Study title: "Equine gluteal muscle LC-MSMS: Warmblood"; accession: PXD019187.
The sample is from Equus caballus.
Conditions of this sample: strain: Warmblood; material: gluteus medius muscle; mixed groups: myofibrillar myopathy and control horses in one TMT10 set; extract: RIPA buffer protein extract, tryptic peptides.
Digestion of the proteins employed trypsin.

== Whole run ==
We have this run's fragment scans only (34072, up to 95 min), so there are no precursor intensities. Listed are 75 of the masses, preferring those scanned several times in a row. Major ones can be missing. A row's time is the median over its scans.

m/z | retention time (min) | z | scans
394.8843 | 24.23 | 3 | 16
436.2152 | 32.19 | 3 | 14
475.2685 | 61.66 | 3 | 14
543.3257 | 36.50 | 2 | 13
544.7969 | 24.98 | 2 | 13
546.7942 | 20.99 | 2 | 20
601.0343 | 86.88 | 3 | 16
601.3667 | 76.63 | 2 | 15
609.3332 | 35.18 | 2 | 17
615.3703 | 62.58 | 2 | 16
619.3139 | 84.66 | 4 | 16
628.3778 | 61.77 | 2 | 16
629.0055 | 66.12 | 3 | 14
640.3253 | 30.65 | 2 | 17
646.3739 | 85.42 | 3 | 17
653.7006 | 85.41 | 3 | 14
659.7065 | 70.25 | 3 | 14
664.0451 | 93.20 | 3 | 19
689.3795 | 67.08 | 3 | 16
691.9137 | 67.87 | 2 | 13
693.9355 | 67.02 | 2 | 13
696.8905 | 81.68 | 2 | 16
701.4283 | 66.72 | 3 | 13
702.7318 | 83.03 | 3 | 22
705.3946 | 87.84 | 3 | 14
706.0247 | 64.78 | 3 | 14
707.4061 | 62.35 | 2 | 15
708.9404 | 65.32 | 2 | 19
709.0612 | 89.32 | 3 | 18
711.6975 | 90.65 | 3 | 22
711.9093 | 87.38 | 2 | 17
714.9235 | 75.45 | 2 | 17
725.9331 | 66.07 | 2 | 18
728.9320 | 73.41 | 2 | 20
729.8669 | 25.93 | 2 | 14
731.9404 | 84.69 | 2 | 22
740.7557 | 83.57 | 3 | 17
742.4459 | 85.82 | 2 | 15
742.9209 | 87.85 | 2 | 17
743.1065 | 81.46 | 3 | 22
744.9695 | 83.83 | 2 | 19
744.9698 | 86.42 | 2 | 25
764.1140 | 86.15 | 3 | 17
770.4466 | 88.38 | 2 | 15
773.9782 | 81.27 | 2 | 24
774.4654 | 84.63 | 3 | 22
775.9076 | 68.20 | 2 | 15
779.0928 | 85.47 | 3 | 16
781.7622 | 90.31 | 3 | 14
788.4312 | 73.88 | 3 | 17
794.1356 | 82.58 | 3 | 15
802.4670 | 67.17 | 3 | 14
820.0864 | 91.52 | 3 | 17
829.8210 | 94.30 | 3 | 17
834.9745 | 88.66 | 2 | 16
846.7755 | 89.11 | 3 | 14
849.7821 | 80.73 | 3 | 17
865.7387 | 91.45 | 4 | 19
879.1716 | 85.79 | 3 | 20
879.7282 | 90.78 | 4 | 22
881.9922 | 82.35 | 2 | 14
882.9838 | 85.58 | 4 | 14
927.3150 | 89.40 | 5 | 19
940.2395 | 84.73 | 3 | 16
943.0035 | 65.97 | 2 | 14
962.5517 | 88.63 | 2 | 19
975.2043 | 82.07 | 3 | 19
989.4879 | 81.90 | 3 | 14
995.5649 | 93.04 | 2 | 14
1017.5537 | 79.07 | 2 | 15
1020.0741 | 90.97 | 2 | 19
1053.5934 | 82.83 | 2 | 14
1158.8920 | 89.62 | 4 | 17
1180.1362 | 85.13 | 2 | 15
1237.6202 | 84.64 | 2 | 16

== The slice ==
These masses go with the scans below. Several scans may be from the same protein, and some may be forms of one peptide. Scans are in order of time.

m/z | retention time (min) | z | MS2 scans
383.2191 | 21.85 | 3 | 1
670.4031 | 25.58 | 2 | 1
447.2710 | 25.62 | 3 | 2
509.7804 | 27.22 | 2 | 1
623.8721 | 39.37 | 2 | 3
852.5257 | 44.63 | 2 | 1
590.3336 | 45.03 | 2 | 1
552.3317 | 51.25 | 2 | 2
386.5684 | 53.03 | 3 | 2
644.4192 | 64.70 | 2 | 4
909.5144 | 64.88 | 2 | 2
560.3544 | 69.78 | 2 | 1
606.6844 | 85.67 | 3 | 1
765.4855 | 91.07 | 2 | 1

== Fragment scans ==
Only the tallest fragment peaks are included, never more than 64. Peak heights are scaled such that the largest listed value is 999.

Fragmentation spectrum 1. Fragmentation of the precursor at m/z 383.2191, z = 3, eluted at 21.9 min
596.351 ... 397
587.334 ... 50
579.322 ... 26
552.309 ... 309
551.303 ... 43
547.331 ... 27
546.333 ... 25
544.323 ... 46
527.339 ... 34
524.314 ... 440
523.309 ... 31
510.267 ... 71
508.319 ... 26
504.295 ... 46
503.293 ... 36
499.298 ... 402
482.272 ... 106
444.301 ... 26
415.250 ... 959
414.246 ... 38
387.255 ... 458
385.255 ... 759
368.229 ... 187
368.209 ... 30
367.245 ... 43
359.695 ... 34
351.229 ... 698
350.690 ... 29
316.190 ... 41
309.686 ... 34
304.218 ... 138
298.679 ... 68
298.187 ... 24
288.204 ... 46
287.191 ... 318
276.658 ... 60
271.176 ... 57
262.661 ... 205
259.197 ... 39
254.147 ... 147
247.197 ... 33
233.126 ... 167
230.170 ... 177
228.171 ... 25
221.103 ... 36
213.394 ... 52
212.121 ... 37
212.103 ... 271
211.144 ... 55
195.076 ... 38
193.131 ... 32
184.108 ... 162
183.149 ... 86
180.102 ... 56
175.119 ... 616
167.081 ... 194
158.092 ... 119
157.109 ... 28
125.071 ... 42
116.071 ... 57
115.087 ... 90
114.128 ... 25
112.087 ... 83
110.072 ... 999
Marked peaks: imm(H) at 110.07 | b2 at 415.25 | y1 at 175.12 | a2 at 387.26 | a3 at 524.31 | y4 at 499.30 | y5 at 596.35 | b3 at 552.31 | NP internal at 212.10 | intact tag at 230.17 | NP-CO internal at 184.11 | y1-NH3 at 158.09 | y4-NH3 at 482.27 | PL-CO internal at 183.15 | imm(R-NH3) at 112.09 | y5++ at 298.68 | b3++ at 276.66 | PL internal at 211.14 | y1-H2O at 157.11 | y5-NH3 at 579.32
Candidates, best first:
1. (+229.16)-QGHPLNPR, 80%
2. (+229.16)-QGHPNLPR, 5%
3. something unlisted, 15%
Source protein: Tonsoku-like protein (TONSL, F6ZQW1), if the peptide is right

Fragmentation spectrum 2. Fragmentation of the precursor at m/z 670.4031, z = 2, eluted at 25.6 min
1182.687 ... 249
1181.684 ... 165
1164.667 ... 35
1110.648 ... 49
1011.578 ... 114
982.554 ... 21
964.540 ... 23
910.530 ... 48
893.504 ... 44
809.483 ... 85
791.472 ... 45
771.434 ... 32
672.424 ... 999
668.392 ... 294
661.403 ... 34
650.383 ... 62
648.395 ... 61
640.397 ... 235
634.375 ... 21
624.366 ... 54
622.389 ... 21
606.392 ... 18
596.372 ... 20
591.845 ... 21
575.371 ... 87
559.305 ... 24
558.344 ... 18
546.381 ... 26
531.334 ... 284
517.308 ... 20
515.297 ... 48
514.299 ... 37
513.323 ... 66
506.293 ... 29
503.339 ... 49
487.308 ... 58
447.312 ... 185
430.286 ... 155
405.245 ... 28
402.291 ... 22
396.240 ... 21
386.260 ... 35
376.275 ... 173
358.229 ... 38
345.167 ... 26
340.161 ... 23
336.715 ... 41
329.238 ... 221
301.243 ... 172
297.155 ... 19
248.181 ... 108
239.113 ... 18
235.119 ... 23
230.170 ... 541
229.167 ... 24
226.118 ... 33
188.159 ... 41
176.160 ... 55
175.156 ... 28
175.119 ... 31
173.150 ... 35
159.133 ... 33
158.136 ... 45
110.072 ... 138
Marked peaks: y4 at 672.42 | intact tag at 230.17 | b4 at 668.39 | b3 at 531.33 | a4 at 640.40 | b1 at 329.24 | y2 at 447.31 | y1 at 376.28 | a1 at 301.24 | b2 at 430.29 | imm(H) at 110.07 | y7 at 1011.58 | y3 at 575.37 | y5 at 809.48 | b3-H2O at 513.32 | b4-H2O at 650.38 | a3 at 503.34 | y6 at 910.53 | b6 at 893.50 | y4++ at 336.72 | parent-H2O++ at 661.40 | PQ internal at 226.12 | y7++ at 506.29 | y5++ at 405.25 | HP internal at 235.12 | b7 at 964.54 | TTH internal at 340.16 | a2 at 402.29 | PQA internal at 297.16 | TH internal at 239.11 | y3-NH3 at 558.34
Candidates, best first:
1. (+229.16)-VTTHPQAK(+229.16), 99%
Source protein: protein deglycase (PARK7, F6WPB4)

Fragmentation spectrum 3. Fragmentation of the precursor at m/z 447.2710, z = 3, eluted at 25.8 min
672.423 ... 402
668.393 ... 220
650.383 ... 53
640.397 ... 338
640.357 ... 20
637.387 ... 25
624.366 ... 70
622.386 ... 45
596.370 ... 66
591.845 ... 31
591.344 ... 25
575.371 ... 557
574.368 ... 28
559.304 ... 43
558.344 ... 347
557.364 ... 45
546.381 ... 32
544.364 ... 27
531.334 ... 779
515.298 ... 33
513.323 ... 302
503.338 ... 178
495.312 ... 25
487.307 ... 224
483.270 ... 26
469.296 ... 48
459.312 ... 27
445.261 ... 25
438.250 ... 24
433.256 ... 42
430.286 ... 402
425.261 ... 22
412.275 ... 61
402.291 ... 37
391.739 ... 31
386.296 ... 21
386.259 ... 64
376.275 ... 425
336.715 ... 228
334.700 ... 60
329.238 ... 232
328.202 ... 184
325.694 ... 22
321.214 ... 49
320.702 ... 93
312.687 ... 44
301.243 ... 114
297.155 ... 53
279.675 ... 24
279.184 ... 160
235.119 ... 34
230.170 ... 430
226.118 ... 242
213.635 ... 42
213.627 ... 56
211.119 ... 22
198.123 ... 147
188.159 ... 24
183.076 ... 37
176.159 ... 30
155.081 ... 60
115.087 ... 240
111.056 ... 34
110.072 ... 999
The same neutral mass as scan 2, in a different charge state and at about the same time. Recurring here: scan 2's b1, b2, b3, b4, y1, y3, y4 and y4++.
Marked peaks: imm(H) at 110.07 | b3 at 531.33 | y3 at 575.37 | intact tag at 230.17 | y1 at 376.28 | b2 at 430.29 | y4 at 672.42 | y3-NH3 at 558.34 | a4 at 640.40 | b3-H2O at 513.32 | PQ internal at 226.12 | b1 at 329.24 | y4++ at 336.72 | b4 at 668.39 | y4-NH3++ at 328.20 | a3 at 503.34 | PQ-CO internal at 198.12 | a1 at 301.24 | b2-H2O at 412.28 | b4++ at 334.70 | PQA internal at 297.16 | b4-H2O at 650.38 | y3-H2O at 557.36 | a2 at 402.29 | HP internal at 235.12 | b6-H2O++ at 438.25 | y3-NH3++ at 279.68 | b4-H2O++ at 325.69
Candidates, best first:
1. (+229.16)-VTTHPQAK(+229.16), 99%
Source protein: protein deglycase (PARK7, F6WPB4)

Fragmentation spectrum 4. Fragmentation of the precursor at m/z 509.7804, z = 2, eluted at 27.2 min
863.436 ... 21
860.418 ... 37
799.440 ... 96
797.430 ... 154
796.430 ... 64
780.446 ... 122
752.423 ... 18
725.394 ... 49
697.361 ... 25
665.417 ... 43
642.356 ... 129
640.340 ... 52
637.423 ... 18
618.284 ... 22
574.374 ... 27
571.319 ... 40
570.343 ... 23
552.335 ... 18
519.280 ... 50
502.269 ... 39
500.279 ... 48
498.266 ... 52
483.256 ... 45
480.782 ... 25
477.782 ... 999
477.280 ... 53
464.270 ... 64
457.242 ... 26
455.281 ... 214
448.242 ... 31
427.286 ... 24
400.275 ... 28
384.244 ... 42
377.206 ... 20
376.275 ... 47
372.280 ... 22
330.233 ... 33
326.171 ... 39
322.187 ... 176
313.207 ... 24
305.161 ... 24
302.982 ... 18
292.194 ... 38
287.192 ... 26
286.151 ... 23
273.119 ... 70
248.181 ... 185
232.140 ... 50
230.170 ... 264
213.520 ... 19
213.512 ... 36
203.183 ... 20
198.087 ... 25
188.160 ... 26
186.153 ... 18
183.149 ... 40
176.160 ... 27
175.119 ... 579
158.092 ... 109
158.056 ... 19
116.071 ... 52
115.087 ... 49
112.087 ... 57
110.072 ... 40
Marked peaks: parent-CH4SO++ at 477.78 | y1 at 175.12 | intact tag at 230.17 | b3-CH4SO at 455.28 | y6 at 642.36 | b6-CH4SO at 780.45 | y1-NH3 at 158.09 | y2-NH3 at 273.12 | imm(R-NH3) at 112.09 | b3 at 519.28 | y4 at 500.28 | y4-NH3 at 483.26 | b5-CH4SO at 665.42 | b2-CH4SO at 384.24 | y5 at 571.32 | PID internal at 326.17 | b2 at 448.24 | b1 at 377.21 | b4-CH4SO at 552.34
Candidates, best first:
1. (+229.16)-M(+15.99)AAPIDR, 55%
2. something unlisted, 45%

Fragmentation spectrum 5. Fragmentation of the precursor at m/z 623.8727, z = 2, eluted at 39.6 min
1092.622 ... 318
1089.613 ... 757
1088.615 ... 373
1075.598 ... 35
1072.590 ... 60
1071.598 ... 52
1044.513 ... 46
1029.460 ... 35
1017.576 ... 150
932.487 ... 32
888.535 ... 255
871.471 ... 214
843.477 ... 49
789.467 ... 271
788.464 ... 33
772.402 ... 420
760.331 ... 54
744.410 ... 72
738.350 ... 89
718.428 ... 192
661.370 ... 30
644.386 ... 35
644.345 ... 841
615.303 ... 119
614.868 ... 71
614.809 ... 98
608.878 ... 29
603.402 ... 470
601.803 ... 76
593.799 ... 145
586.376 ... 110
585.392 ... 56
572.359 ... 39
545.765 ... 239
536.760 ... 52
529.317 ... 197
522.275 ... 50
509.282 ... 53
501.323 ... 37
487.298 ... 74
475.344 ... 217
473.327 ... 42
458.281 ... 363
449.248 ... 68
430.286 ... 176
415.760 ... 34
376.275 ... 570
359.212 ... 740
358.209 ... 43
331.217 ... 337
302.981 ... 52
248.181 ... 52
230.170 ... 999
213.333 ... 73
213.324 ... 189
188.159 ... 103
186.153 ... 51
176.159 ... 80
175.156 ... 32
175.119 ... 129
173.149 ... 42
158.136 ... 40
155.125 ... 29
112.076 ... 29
Marked peaks: intact tag at 230.17 | b4 at 644.35 | b1 at 359.21 | y1 at 376.28 | y3 at 603.40 | b5 at 772.40 | b2 at 458.28 | a1 at 331.22 | y5 at 789.47 | y6 at 888.54 | y2 at 475.34 | b6 at 871.47 | b3 at 529.32 | y4 at 718.43 | a2 at 430.29 | y3-NH3 at 586.38 | a5 at 744.41 | parent-H2O++ at 614.87 | y3-H2O at 585.39 | a6 at 843.48 | a3 at 501.32
Candidates, best first:
1. (+229.16)-EVADQVK(+229.16), 99%
Source protein: protein deglycase (PARK7, F6WPB4)

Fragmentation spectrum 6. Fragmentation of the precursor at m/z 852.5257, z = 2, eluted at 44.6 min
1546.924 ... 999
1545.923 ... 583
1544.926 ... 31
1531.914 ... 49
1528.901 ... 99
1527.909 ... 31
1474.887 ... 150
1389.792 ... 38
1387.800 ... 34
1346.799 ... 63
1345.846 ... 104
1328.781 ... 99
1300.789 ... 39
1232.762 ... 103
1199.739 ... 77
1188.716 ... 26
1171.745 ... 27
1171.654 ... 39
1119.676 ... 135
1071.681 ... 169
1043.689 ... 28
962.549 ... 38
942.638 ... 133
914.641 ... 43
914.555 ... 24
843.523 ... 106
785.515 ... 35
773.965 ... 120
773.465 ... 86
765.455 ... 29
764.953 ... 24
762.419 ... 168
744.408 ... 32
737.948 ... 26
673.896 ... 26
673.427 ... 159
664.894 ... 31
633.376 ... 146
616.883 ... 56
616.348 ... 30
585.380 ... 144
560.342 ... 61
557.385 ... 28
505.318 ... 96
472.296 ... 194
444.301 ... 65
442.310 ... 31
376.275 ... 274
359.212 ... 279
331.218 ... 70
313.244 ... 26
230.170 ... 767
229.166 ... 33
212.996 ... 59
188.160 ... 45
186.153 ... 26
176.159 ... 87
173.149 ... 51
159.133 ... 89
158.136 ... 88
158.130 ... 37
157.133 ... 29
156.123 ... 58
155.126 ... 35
Marked peaks: intact tag at 230.17 | b1 at 359.21 | y1 at 376.28 | b2 at 472.30 | b5 at 1071.68 | y4 at 762.42 | y7++ at 673.43 | y3 at 633.38 | b3 at 585.38 | y5 at 1119.68 | b4 at 942.64 | parent-H2O++ at 843.52 | y7 at 1345.85 | y6 at 1232.76 | b7 at 1328.78 | y2 at 505.32 | b6 at 1199.74 | a1 at 331.22 | a2 at 444.30 | y5++ at 560.34 | y6++ at 616.88 | a4 at 914.64 | a7 at 1300.79 | y4-H2O at 744.41 | b7++ at 664.89 | y3-NH3 at 616.35 | a5 at 1043.69 | a3 at 557.39 | a6 at 1171.75
Candidates, best first:
1. (+229.16)-EILK(+229.16)EQEK(+229.16), 98%
Source protein: protein deglycase (PARK7, F6WPB4)

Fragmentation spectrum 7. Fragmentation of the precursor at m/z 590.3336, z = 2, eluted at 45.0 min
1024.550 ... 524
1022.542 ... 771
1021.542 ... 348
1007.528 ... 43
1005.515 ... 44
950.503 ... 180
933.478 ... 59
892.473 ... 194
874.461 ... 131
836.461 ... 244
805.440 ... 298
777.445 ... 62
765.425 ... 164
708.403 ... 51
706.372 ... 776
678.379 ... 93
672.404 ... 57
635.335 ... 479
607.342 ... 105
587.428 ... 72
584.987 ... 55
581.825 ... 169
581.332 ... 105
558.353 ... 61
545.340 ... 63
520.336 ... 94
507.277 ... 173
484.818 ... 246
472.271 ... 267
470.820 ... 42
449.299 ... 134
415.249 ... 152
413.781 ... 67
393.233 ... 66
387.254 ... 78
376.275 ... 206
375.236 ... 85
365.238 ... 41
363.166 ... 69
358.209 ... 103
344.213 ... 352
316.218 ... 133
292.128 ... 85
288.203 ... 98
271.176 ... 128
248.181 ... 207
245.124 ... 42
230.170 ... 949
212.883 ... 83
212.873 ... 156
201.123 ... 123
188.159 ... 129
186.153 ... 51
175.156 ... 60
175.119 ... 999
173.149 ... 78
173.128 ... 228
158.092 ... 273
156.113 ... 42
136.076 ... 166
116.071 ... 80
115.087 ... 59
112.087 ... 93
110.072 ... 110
Marked peaks: y1 at 175.12 | intact tag at 230.17 | b5 at 706.37 | b4 at 635.34 | b1 at 344.21 | b6 at 805.44 | y1-NH3 at 158.09 | b3 at 472.27 | y8 at 836.46 | SL-CO internal at 173.13 | b7 at 892.47 | parent-NH3++ at 581.83 | imm(Y) at 136.08 | y7 at 765.43 | b2 at 415.25 | a1 at 316.22 | b7-H2O at 874.46 | y2-NH3 at 271.18 | SL internal at 201.12 | parent-H2O++ at 581.33 | a4 at 607.34 | y3-NH3 at 358.21 | y2 at 288.20 | a5 at 678.38 | imm(R-NH3) at 112.09 | AGY internal at 292.13 | y3 at 375.24 | a2 at 387.25 | AGYA internal at 363.17 | y5 at 545.34 | a6 at 777.45 | y6 at 708.40
Candidates, best first:
1. (+229.16)-NAGYAVSLR, 99%
Source protein: Synaptojanin-2-binding protein (SYNJ2BP, A0A9L0T994)

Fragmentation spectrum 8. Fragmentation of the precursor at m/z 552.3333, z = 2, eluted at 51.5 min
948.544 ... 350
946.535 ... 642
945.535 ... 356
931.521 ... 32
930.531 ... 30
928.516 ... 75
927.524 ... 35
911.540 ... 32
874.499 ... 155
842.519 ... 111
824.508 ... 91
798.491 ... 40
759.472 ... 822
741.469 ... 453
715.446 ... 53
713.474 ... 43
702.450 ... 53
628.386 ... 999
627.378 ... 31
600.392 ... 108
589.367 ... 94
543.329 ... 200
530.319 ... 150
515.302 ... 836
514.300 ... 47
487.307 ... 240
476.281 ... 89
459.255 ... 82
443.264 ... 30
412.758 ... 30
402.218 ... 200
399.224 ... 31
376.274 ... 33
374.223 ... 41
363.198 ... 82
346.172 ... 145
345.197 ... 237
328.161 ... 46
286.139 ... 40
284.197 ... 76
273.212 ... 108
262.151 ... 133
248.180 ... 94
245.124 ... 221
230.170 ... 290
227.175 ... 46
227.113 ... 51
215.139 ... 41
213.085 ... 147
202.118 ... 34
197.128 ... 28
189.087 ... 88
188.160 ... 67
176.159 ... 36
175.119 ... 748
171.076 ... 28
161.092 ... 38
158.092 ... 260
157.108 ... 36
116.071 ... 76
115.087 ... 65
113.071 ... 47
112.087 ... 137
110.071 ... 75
Marked peaks: b4 at 628.39 | b3 at 515.30 | y7 at 759.47 | y1 at 175.12 | b5 at 741.47 | intact tag at 230.17 | y1-NH3 at 158.09 | a3 at 487.31 | b1 at 345.20 | y2-NH3 at 245.12 | b2 at 402.22 | parent-H2O++ at 543.33 | y3-NH3 at 346.17 | imm(R-NH3) at 112.09 | y2 at 262.15 | b6 at 842.52 | a4 at 600.39 | y5 at 589.37 | b6-H2O at 824.51 | y4 at 476.28 | TS internal at 189.09 | y3 at 363.20 | y4-NH3 at 459.26 | GLI internal at 284.20 | y6 at 702.45 | LI internal at 227.18 | a5 at 713.47 | LT internal at 215.14 | a2 at 374.22 | TS-CO internal at 161.09 | y1-H2O at 157.11 | b7-H2O at 911.54 | LT-H2O internal at 197.13 | TS-H2O internal at 171.08
Candidates, best first:
1. (+229.16)-DGLILTSR, 99%
Source protein: protein deglycase (PARK7, F6WPB4)

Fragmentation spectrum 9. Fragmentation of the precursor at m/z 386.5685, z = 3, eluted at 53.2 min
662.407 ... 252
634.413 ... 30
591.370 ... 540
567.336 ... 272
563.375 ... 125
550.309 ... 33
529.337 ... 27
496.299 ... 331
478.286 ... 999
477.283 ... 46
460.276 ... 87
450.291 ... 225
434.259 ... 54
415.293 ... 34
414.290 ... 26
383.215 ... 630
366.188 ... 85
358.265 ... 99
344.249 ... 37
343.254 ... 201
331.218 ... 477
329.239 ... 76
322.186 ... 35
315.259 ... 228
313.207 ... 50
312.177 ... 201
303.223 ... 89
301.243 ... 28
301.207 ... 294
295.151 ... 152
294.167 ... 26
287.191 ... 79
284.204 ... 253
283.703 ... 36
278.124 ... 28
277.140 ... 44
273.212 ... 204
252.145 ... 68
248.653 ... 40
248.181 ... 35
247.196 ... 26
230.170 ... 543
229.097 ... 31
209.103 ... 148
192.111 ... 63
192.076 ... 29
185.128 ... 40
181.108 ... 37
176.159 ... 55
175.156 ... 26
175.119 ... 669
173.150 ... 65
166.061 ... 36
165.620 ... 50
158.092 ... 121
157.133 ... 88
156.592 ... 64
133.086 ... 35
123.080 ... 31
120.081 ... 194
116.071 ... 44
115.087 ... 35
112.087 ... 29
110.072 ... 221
Marked peaks: b2 at 478.29 | y1 at 175.12 | y3 at 383.22 | intact tag at 230.17 | b3 at 591.37 | b1 at 331.22 | y4 at 496.30 | y5 at 567.34 | b4 at 662.41 | a2 at 450.29 | imm(H) at 110.07 | y2 at 312.18 | imm(F) at 120.08 | y2-NH3 at 295.15 | AH internal at 209.10 | a3 at 563.38 | y1-NH3 at 158.09 | a1 at 303.22 | LA-CO internal at 157.13 | b2-H2O at 460.28 | y3-NH3 at 366.19 | y2++ at 156.59 | y3++ at 192.11 | y4++ at 248.65 | LA internal at 185.13 | AH-CO internal at 181.11 | LAH internal at 322.19 | y5-NH3 at 550.31 | a4 at 634.41 | imm(R-NH3) at 112.09 | y2-H2O at 294.17
Candidates, best first:
1. (+229.16)-TFLALAHR, 99%
Source protein: Ubiquinone biosynthesis O-methyltransferase, mitochondrial (COQ3, A0A9L0R060)

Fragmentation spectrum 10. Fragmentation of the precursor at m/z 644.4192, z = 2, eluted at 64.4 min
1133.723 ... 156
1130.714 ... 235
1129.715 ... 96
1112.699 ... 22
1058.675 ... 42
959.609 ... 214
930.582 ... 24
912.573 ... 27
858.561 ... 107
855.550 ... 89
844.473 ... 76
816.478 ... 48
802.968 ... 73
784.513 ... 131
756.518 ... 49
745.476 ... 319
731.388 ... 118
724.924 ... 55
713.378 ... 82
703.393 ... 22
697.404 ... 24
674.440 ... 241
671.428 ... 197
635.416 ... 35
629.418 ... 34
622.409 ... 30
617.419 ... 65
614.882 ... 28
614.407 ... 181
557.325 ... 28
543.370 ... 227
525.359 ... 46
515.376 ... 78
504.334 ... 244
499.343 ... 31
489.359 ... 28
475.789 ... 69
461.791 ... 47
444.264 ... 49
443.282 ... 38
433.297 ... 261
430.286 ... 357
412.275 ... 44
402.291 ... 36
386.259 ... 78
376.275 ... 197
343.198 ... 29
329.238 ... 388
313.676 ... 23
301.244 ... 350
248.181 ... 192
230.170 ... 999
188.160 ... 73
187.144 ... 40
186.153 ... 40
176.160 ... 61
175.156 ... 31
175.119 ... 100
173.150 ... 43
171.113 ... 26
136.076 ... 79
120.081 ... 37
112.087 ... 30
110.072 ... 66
Marked peaks: intact tag at 230.17 | b1 at 329.24 | b2 at 430.29 | a1 at 301.24 | y6 at 745.48 | y2 at 433.30 | y3 at 504.33 | y5 at 674.44 | b3 at 543.37 | y8 at 959.61 | y1 at 376.28 | b5 at 671.43 | b4 at 614.41 | b6 at 784.51 | y7 at 858.56 | b7 at 855.55 | a3 at 515.38 | y4 at 617.42 | a6 at 756.52 | b3-H2O at 525.36 | b2-H2O at 412.28 | a2 at 402.29 | parent-H2O++ at 635.42 | TIAG internal at 343.20 | b8 at 912.57 | GL internal at 171.11
Candidates, best first:
1. (+229.16)-VTIAGLAGK(+229.16), 99%
Source protein: protein deglycase (PARK7, F6WPB4)

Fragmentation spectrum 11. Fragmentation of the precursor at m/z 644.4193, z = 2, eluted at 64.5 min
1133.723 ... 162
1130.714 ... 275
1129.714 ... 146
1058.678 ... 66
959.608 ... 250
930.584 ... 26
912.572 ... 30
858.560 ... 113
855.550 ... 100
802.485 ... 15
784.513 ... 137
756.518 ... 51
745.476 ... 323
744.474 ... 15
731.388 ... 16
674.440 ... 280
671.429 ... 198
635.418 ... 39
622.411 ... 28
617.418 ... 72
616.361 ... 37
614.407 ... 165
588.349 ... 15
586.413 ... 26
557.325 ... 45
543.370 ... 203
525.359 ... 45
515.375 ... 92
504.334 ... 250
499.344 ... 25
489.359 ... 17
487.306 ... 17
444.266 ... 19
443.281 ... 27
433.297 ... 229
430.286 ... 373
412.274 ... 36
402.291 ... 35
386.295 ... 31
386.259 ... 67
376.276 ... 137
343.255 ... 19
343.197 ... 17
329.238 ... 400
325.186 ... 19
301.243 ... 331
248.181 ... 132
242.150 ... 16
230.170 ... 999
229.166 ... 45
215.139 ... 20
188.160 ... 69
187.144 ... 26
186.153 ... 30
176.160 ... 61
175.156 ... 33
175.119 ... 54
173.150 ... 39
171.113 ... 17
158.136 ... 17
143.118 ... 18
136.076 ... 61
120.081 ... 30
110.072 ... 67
The same precursor as scan 10 and at about the same time. The peaks in common include that scan's y1, y2, y3, y4, y5, y6, y7 and y8.
Marked peaks: intact tag at 230.17 | b1 at 329.24 | b2 at 430.29 | a1 at 301.24 | y6 at 745.48 | y5 at 674.44 | y3 at 504.33 | y8 at 959.61 | y2 at 433.30 | b3 at 543.37 | b5 at 671.43 | b4 at 614.41 | b6 at 784.51 | y1 at 376.28 | y7 at 858.56 | b7 at 855.55 | a3 at 515.38 | y4 at 617.42 | a6 at 756.52 | b3-H2O at 525.36 | parent-H2O++ at 635.42 | b2-H2O at 412.27 | a2 at 402.29 | b8 at 912.57 | a4 at 586.41 | TI-CO internal at 187.14 | TI internal at 215.14 | GL-CO internal at 143.12 | GL internal at 171.11 | TIAG internal at 343.20 | y3-NH3 at 487.31 | IAG internal at 242.15
Candidates, best first:
1. (+229.16)-VTIAGLAGK(+229.16), 99%
Source protein: protein deglycase (PARK7, F6WPB4)

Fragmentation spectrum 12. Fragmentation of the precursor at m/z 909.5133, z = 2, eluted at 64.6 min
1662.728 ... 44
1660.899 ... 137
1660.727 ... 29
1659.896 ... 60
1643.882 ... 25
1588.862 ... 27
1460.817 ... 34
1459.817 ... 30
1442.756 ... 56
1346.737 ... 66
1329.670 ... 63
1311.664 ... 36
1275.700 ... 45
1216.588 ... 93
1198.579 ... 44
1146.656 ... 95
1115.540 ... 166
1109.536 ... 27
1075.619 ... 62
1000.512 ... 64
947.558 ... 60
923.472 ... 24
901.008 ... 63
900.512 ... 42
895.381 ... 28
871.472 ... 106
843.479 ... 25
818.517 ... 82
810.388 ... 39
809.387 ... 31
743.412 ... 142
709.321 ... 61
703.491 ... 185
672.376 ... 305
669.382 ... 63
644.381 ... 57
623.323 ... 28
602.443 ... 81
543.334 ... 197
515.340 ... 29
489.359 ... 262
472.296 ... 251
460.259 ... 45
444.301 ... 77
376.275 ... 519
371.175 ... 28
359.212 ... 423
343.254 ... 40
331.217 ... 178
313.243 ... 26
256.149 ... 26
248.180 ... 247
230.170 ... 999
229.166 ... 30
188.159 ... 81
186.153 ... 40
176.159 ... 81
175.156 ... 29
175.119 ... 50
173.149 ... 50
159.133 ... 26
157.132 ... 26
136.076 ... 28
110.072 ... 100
Marked peaks: intact tag at 230.17 | y1 at 376.28 | b1 at 359.21 | b4 at 672.38 | y2 at 489.36 | b2 at 472.30 | b3 at 543.33 | y4 at 703.49 | a1 at 331.22 | b8 at 1115.54 | b5 at 743.41 | b6 at 871.47 | y8 at 1146.66 | b9 at 1216.59 | y5 at 818.52 | y3 at 602.44 | a2 at 444.30 | y10 at 1346.74 | b7 at 1000.51 | parent-NH3++ at 901.01 | b10 at 1329.67 | y7 at 1075.62 | y6 at 947.56 | a4 at 644.38 | b11 at 1442.76 | y9 at 1275.70 | b9-H2O at 1198.58 | parent-H2O++ at 900.51 | b10-H2O at 1311.66 | y11 isotope at 1460.82 | y11 at 1459.82 | a3 at 515.34 | a6 at 843.48
Candidates, best first:
1. (+229.16)-ELAEAQEDTILK(+229.16), 99%
Source protein: Solute carrier family 49 member 3 (SLC49A3, F7AES0)

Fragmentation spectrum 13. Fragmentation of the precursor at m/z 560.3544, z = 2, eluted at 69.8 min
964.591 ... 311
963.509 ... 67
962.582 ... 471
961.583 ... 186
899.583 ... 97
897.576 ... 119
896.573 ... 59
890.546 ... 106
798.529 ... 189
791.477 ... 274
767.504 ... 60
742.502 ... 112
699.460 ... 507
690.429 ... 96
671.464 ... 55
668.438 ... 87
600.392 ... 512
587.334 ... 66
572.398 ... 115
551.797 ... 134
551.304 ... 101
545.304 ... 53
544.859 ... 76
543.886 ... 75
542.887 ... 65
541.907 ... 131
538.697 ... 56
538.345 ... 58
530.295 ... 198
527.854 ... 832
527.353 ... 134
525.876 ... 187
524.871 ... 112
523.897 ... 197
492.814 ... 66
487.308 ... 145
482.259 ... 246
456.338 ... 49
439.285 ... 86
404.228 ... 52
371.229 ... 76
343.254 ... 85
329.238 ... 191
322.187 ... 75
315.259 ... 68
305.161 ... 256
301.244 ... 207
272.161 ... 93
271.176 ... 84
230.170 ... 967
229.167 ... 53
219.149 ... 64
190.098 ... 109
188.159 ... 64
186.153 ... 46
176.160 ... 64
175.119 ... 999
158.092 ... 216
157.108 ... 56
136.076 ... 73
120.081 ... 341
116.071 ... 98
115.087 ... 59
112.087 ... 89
Marked peaks: y1 at 175.12 | intact tag at 230.17 | b4 at 600.39 | b5 at 699.46 | imm(F) at 120.08 | y7 at 791.48 | y2-NH3 at 305.16 | y1-NH3 at 158.09 | a1 at 301.24 | b1 at 329.24 | b6 at 798.53 | b3 at 487.31 | a4 at 572.40 | y6 at 690.43 | TGL internal at 272.16 | imm(R-NH3) at 112.09 | TGLV internal at 371.23 | y2 at 322.19 | y1-H2O at 157.11 | a5 at 671.46 | y3-NH3 at 404.23
Candidates, best first:
1. (+229.16)-VTGLVVFR, 99%
Source protein: Superoxide dismutase [Cu-Zn] (SOD3, A0A9L0SUY6)

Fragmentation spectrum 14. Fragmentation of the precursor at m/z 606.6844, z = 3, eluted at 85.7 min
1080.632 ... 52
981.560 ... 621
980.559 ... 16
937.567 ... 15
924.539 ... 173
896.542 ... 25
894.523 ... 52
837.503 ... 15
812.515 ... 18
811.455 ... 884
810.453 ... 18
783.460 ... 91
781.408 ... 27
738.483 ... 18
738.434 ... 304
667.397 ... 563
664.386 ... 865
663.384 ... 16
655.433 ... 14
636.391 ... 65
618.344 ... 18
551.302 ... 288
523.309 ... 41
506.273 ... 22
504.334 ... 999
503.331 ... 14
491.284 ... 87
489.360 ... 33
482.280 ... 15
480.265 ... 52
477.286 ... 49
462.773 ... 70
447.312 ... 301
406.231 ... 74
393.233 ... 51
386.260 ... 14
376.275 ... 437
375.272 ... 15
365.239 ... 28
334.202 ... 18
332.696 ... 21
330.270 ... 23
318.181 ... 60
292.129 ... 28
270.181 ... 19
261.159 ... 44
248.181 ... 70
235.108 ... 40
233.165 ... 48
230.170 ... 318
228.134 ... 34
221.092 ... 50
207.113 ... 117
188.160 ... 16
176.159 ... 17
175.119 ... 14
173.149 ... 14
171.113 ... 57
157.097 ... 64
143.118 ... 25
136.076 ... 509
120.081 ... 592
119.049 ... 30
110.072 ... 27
Marked peaks: y3 at 504.33 | b5 at 811.46 | b4 at 664.39 | b7 at 981.56 | imm(F) at 120.08 | y4 at 667.40 | imm(Y) at 136.08 | y1 at 376.28 | intact tag at 230.17 | y5 at 738.43 | y2 at 447.31 | b3 at 551.30 | b6 at 924.54 | AY-CO internal at 207.11 | a5 at 783.46 | a4 at 636.39 | GV internal at 157.10 | FLG internal at 318.18 | LG internal at 171.11 | b8 at 1080.63 | y7 at 894.52 | b2 at 480.27 | b1 at 393.23 | YG internal at 221.09 | LF-CO internal at 233.17 | LF internal at 261.16 | a3 at 523.31 | AY internal at 235.11 | GVA internal at 228.13 | AYG internal at 292.13 | a1 at 365.24 | LG-CO internal at 143.12 | a6 at 896.54 | LGV internal at 270.18 | y4++ at 334.20 | y6 at 837.50
Candidates, best first:
1. (+229.16)-YSALFLGVAYGAK(+229.16), 99%
Source protein: Solute carrier family 49 member 3 (SLC49A3, F7AES0)

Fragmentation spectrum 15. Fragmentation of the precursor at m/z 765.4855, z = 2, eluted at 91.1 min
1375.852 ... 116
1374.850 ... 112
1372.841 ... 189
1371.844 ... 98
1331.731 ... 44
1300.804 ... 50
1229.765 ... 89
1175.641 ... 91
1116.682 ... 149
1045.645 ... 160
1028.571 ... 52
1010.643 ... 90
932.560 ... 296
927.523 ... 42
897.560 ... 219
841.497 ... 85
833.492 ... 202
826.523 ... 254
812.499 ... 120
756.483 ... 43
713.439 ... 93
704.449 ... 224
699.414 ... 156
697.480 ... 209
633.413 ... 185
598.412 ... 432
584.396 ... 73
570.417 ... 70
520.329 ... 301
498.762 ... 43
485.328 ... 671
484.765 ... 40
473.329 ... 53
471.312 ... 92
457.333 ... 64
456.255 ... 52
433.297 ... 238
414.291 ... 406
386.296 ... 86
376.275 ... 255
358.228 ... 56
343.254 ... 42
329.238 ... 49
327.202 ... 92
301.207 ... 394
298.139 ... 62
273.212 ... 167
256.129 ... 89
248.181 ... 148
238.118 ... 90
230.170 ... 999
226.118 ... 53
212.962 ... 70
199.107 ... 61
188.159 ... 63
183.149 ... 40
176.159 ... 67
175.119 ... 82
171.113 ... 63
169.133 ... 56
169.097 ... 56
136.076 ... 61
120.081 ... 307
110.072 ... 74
Marked peaks: intact tag at 230.17 | b3 at 485.33 | b4 at 598.41 | b2 at 414.29 | b1 at 301.21 | y3 at 520.33 | y7 at 932.56 | y1 at 376.28 | b6 at 826.52 | y2 at 433.30 | y5 at 704.45 | b7 at 897.56 | b5 at 697.48 | y6 at 833.49 | y4 at 633.41 | a1 at 273.21 | y8 at 1045.65 | y9 at 1116.68 | b8 at 1010.64 | y10 at 1229.77 | a2 at 386.30 | a4 at 570.42 | a3 at 457.33 | parent-H2O++ at 756.48
Candidates, best first:
1. (+229.16)-ALAIVEALSGK(+229.16), 99%
Source protein: protein deglycase (PARK7, F6WPB4)

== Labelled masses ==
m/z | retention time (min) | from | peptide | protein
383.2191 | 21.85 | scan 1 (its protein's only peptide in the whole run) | (+229.16)-QGHPLNPR (uncertain) | TONSL, if the peptide is right (rests on one peptide)
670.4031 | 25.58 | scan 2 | (+229.16)-VTTHPQAK(+229.16) | PARK7
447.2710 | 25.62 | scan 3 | (+229.16)-VTTHPQAK(+229.16) | PARK7
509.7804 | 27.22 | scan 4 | (+229.16)-M(+15.99)AAPIDR (uncertain) | -
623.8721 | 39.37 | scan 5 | (+229.16)-EVADQVK(+229.16) | PARK7
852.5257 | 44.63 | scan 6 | (+229.16)-EILK(+229.16)EQEK(+229.16) | PARK7
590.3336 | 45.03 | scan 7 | (+229.16)-NAGYAVSLR | SYNJ2BP
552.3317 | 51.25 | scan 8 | (+229.16)-DGLILTSR | PARK7
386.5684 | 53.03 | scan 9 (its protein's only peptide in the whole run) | (+229.16)-TFLALAHR | COQ3 (rests on one peptide)
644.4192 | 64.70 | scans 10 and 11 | (+229.16)-VTIAGLAGK(+229.16) | PARK7
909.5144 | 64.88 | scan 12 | (+229.16)-ELAEAQEDTILK(+229.16) | SLC49A3
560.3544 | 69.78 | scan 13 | (+229.16)-VTGLVVFR | SOD3
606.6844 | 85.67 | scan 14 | (+229.16)-YSALFLGVAYGAK(+229.16) | SLC49A3
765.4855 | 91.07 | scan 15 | (+229.16)-ALAIVEALSGK(+229.16) | PARK7

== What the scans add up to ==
- Scans 2, 3, 5, 6, 8, 10, 11 and 15: 6 peptides of protein deglycase (PARK7, F6WPB4). These scans cover residues 52-60, 109-116, 142-149, 168-175 and 184-201 of its 208 residues.
- Scans 12 and 14: 2 peptides of Solute carrier family 49 member 3 (SLC49A3, F7AES0). These scans cover residues 538-550 and 582-593 of its 593 residues.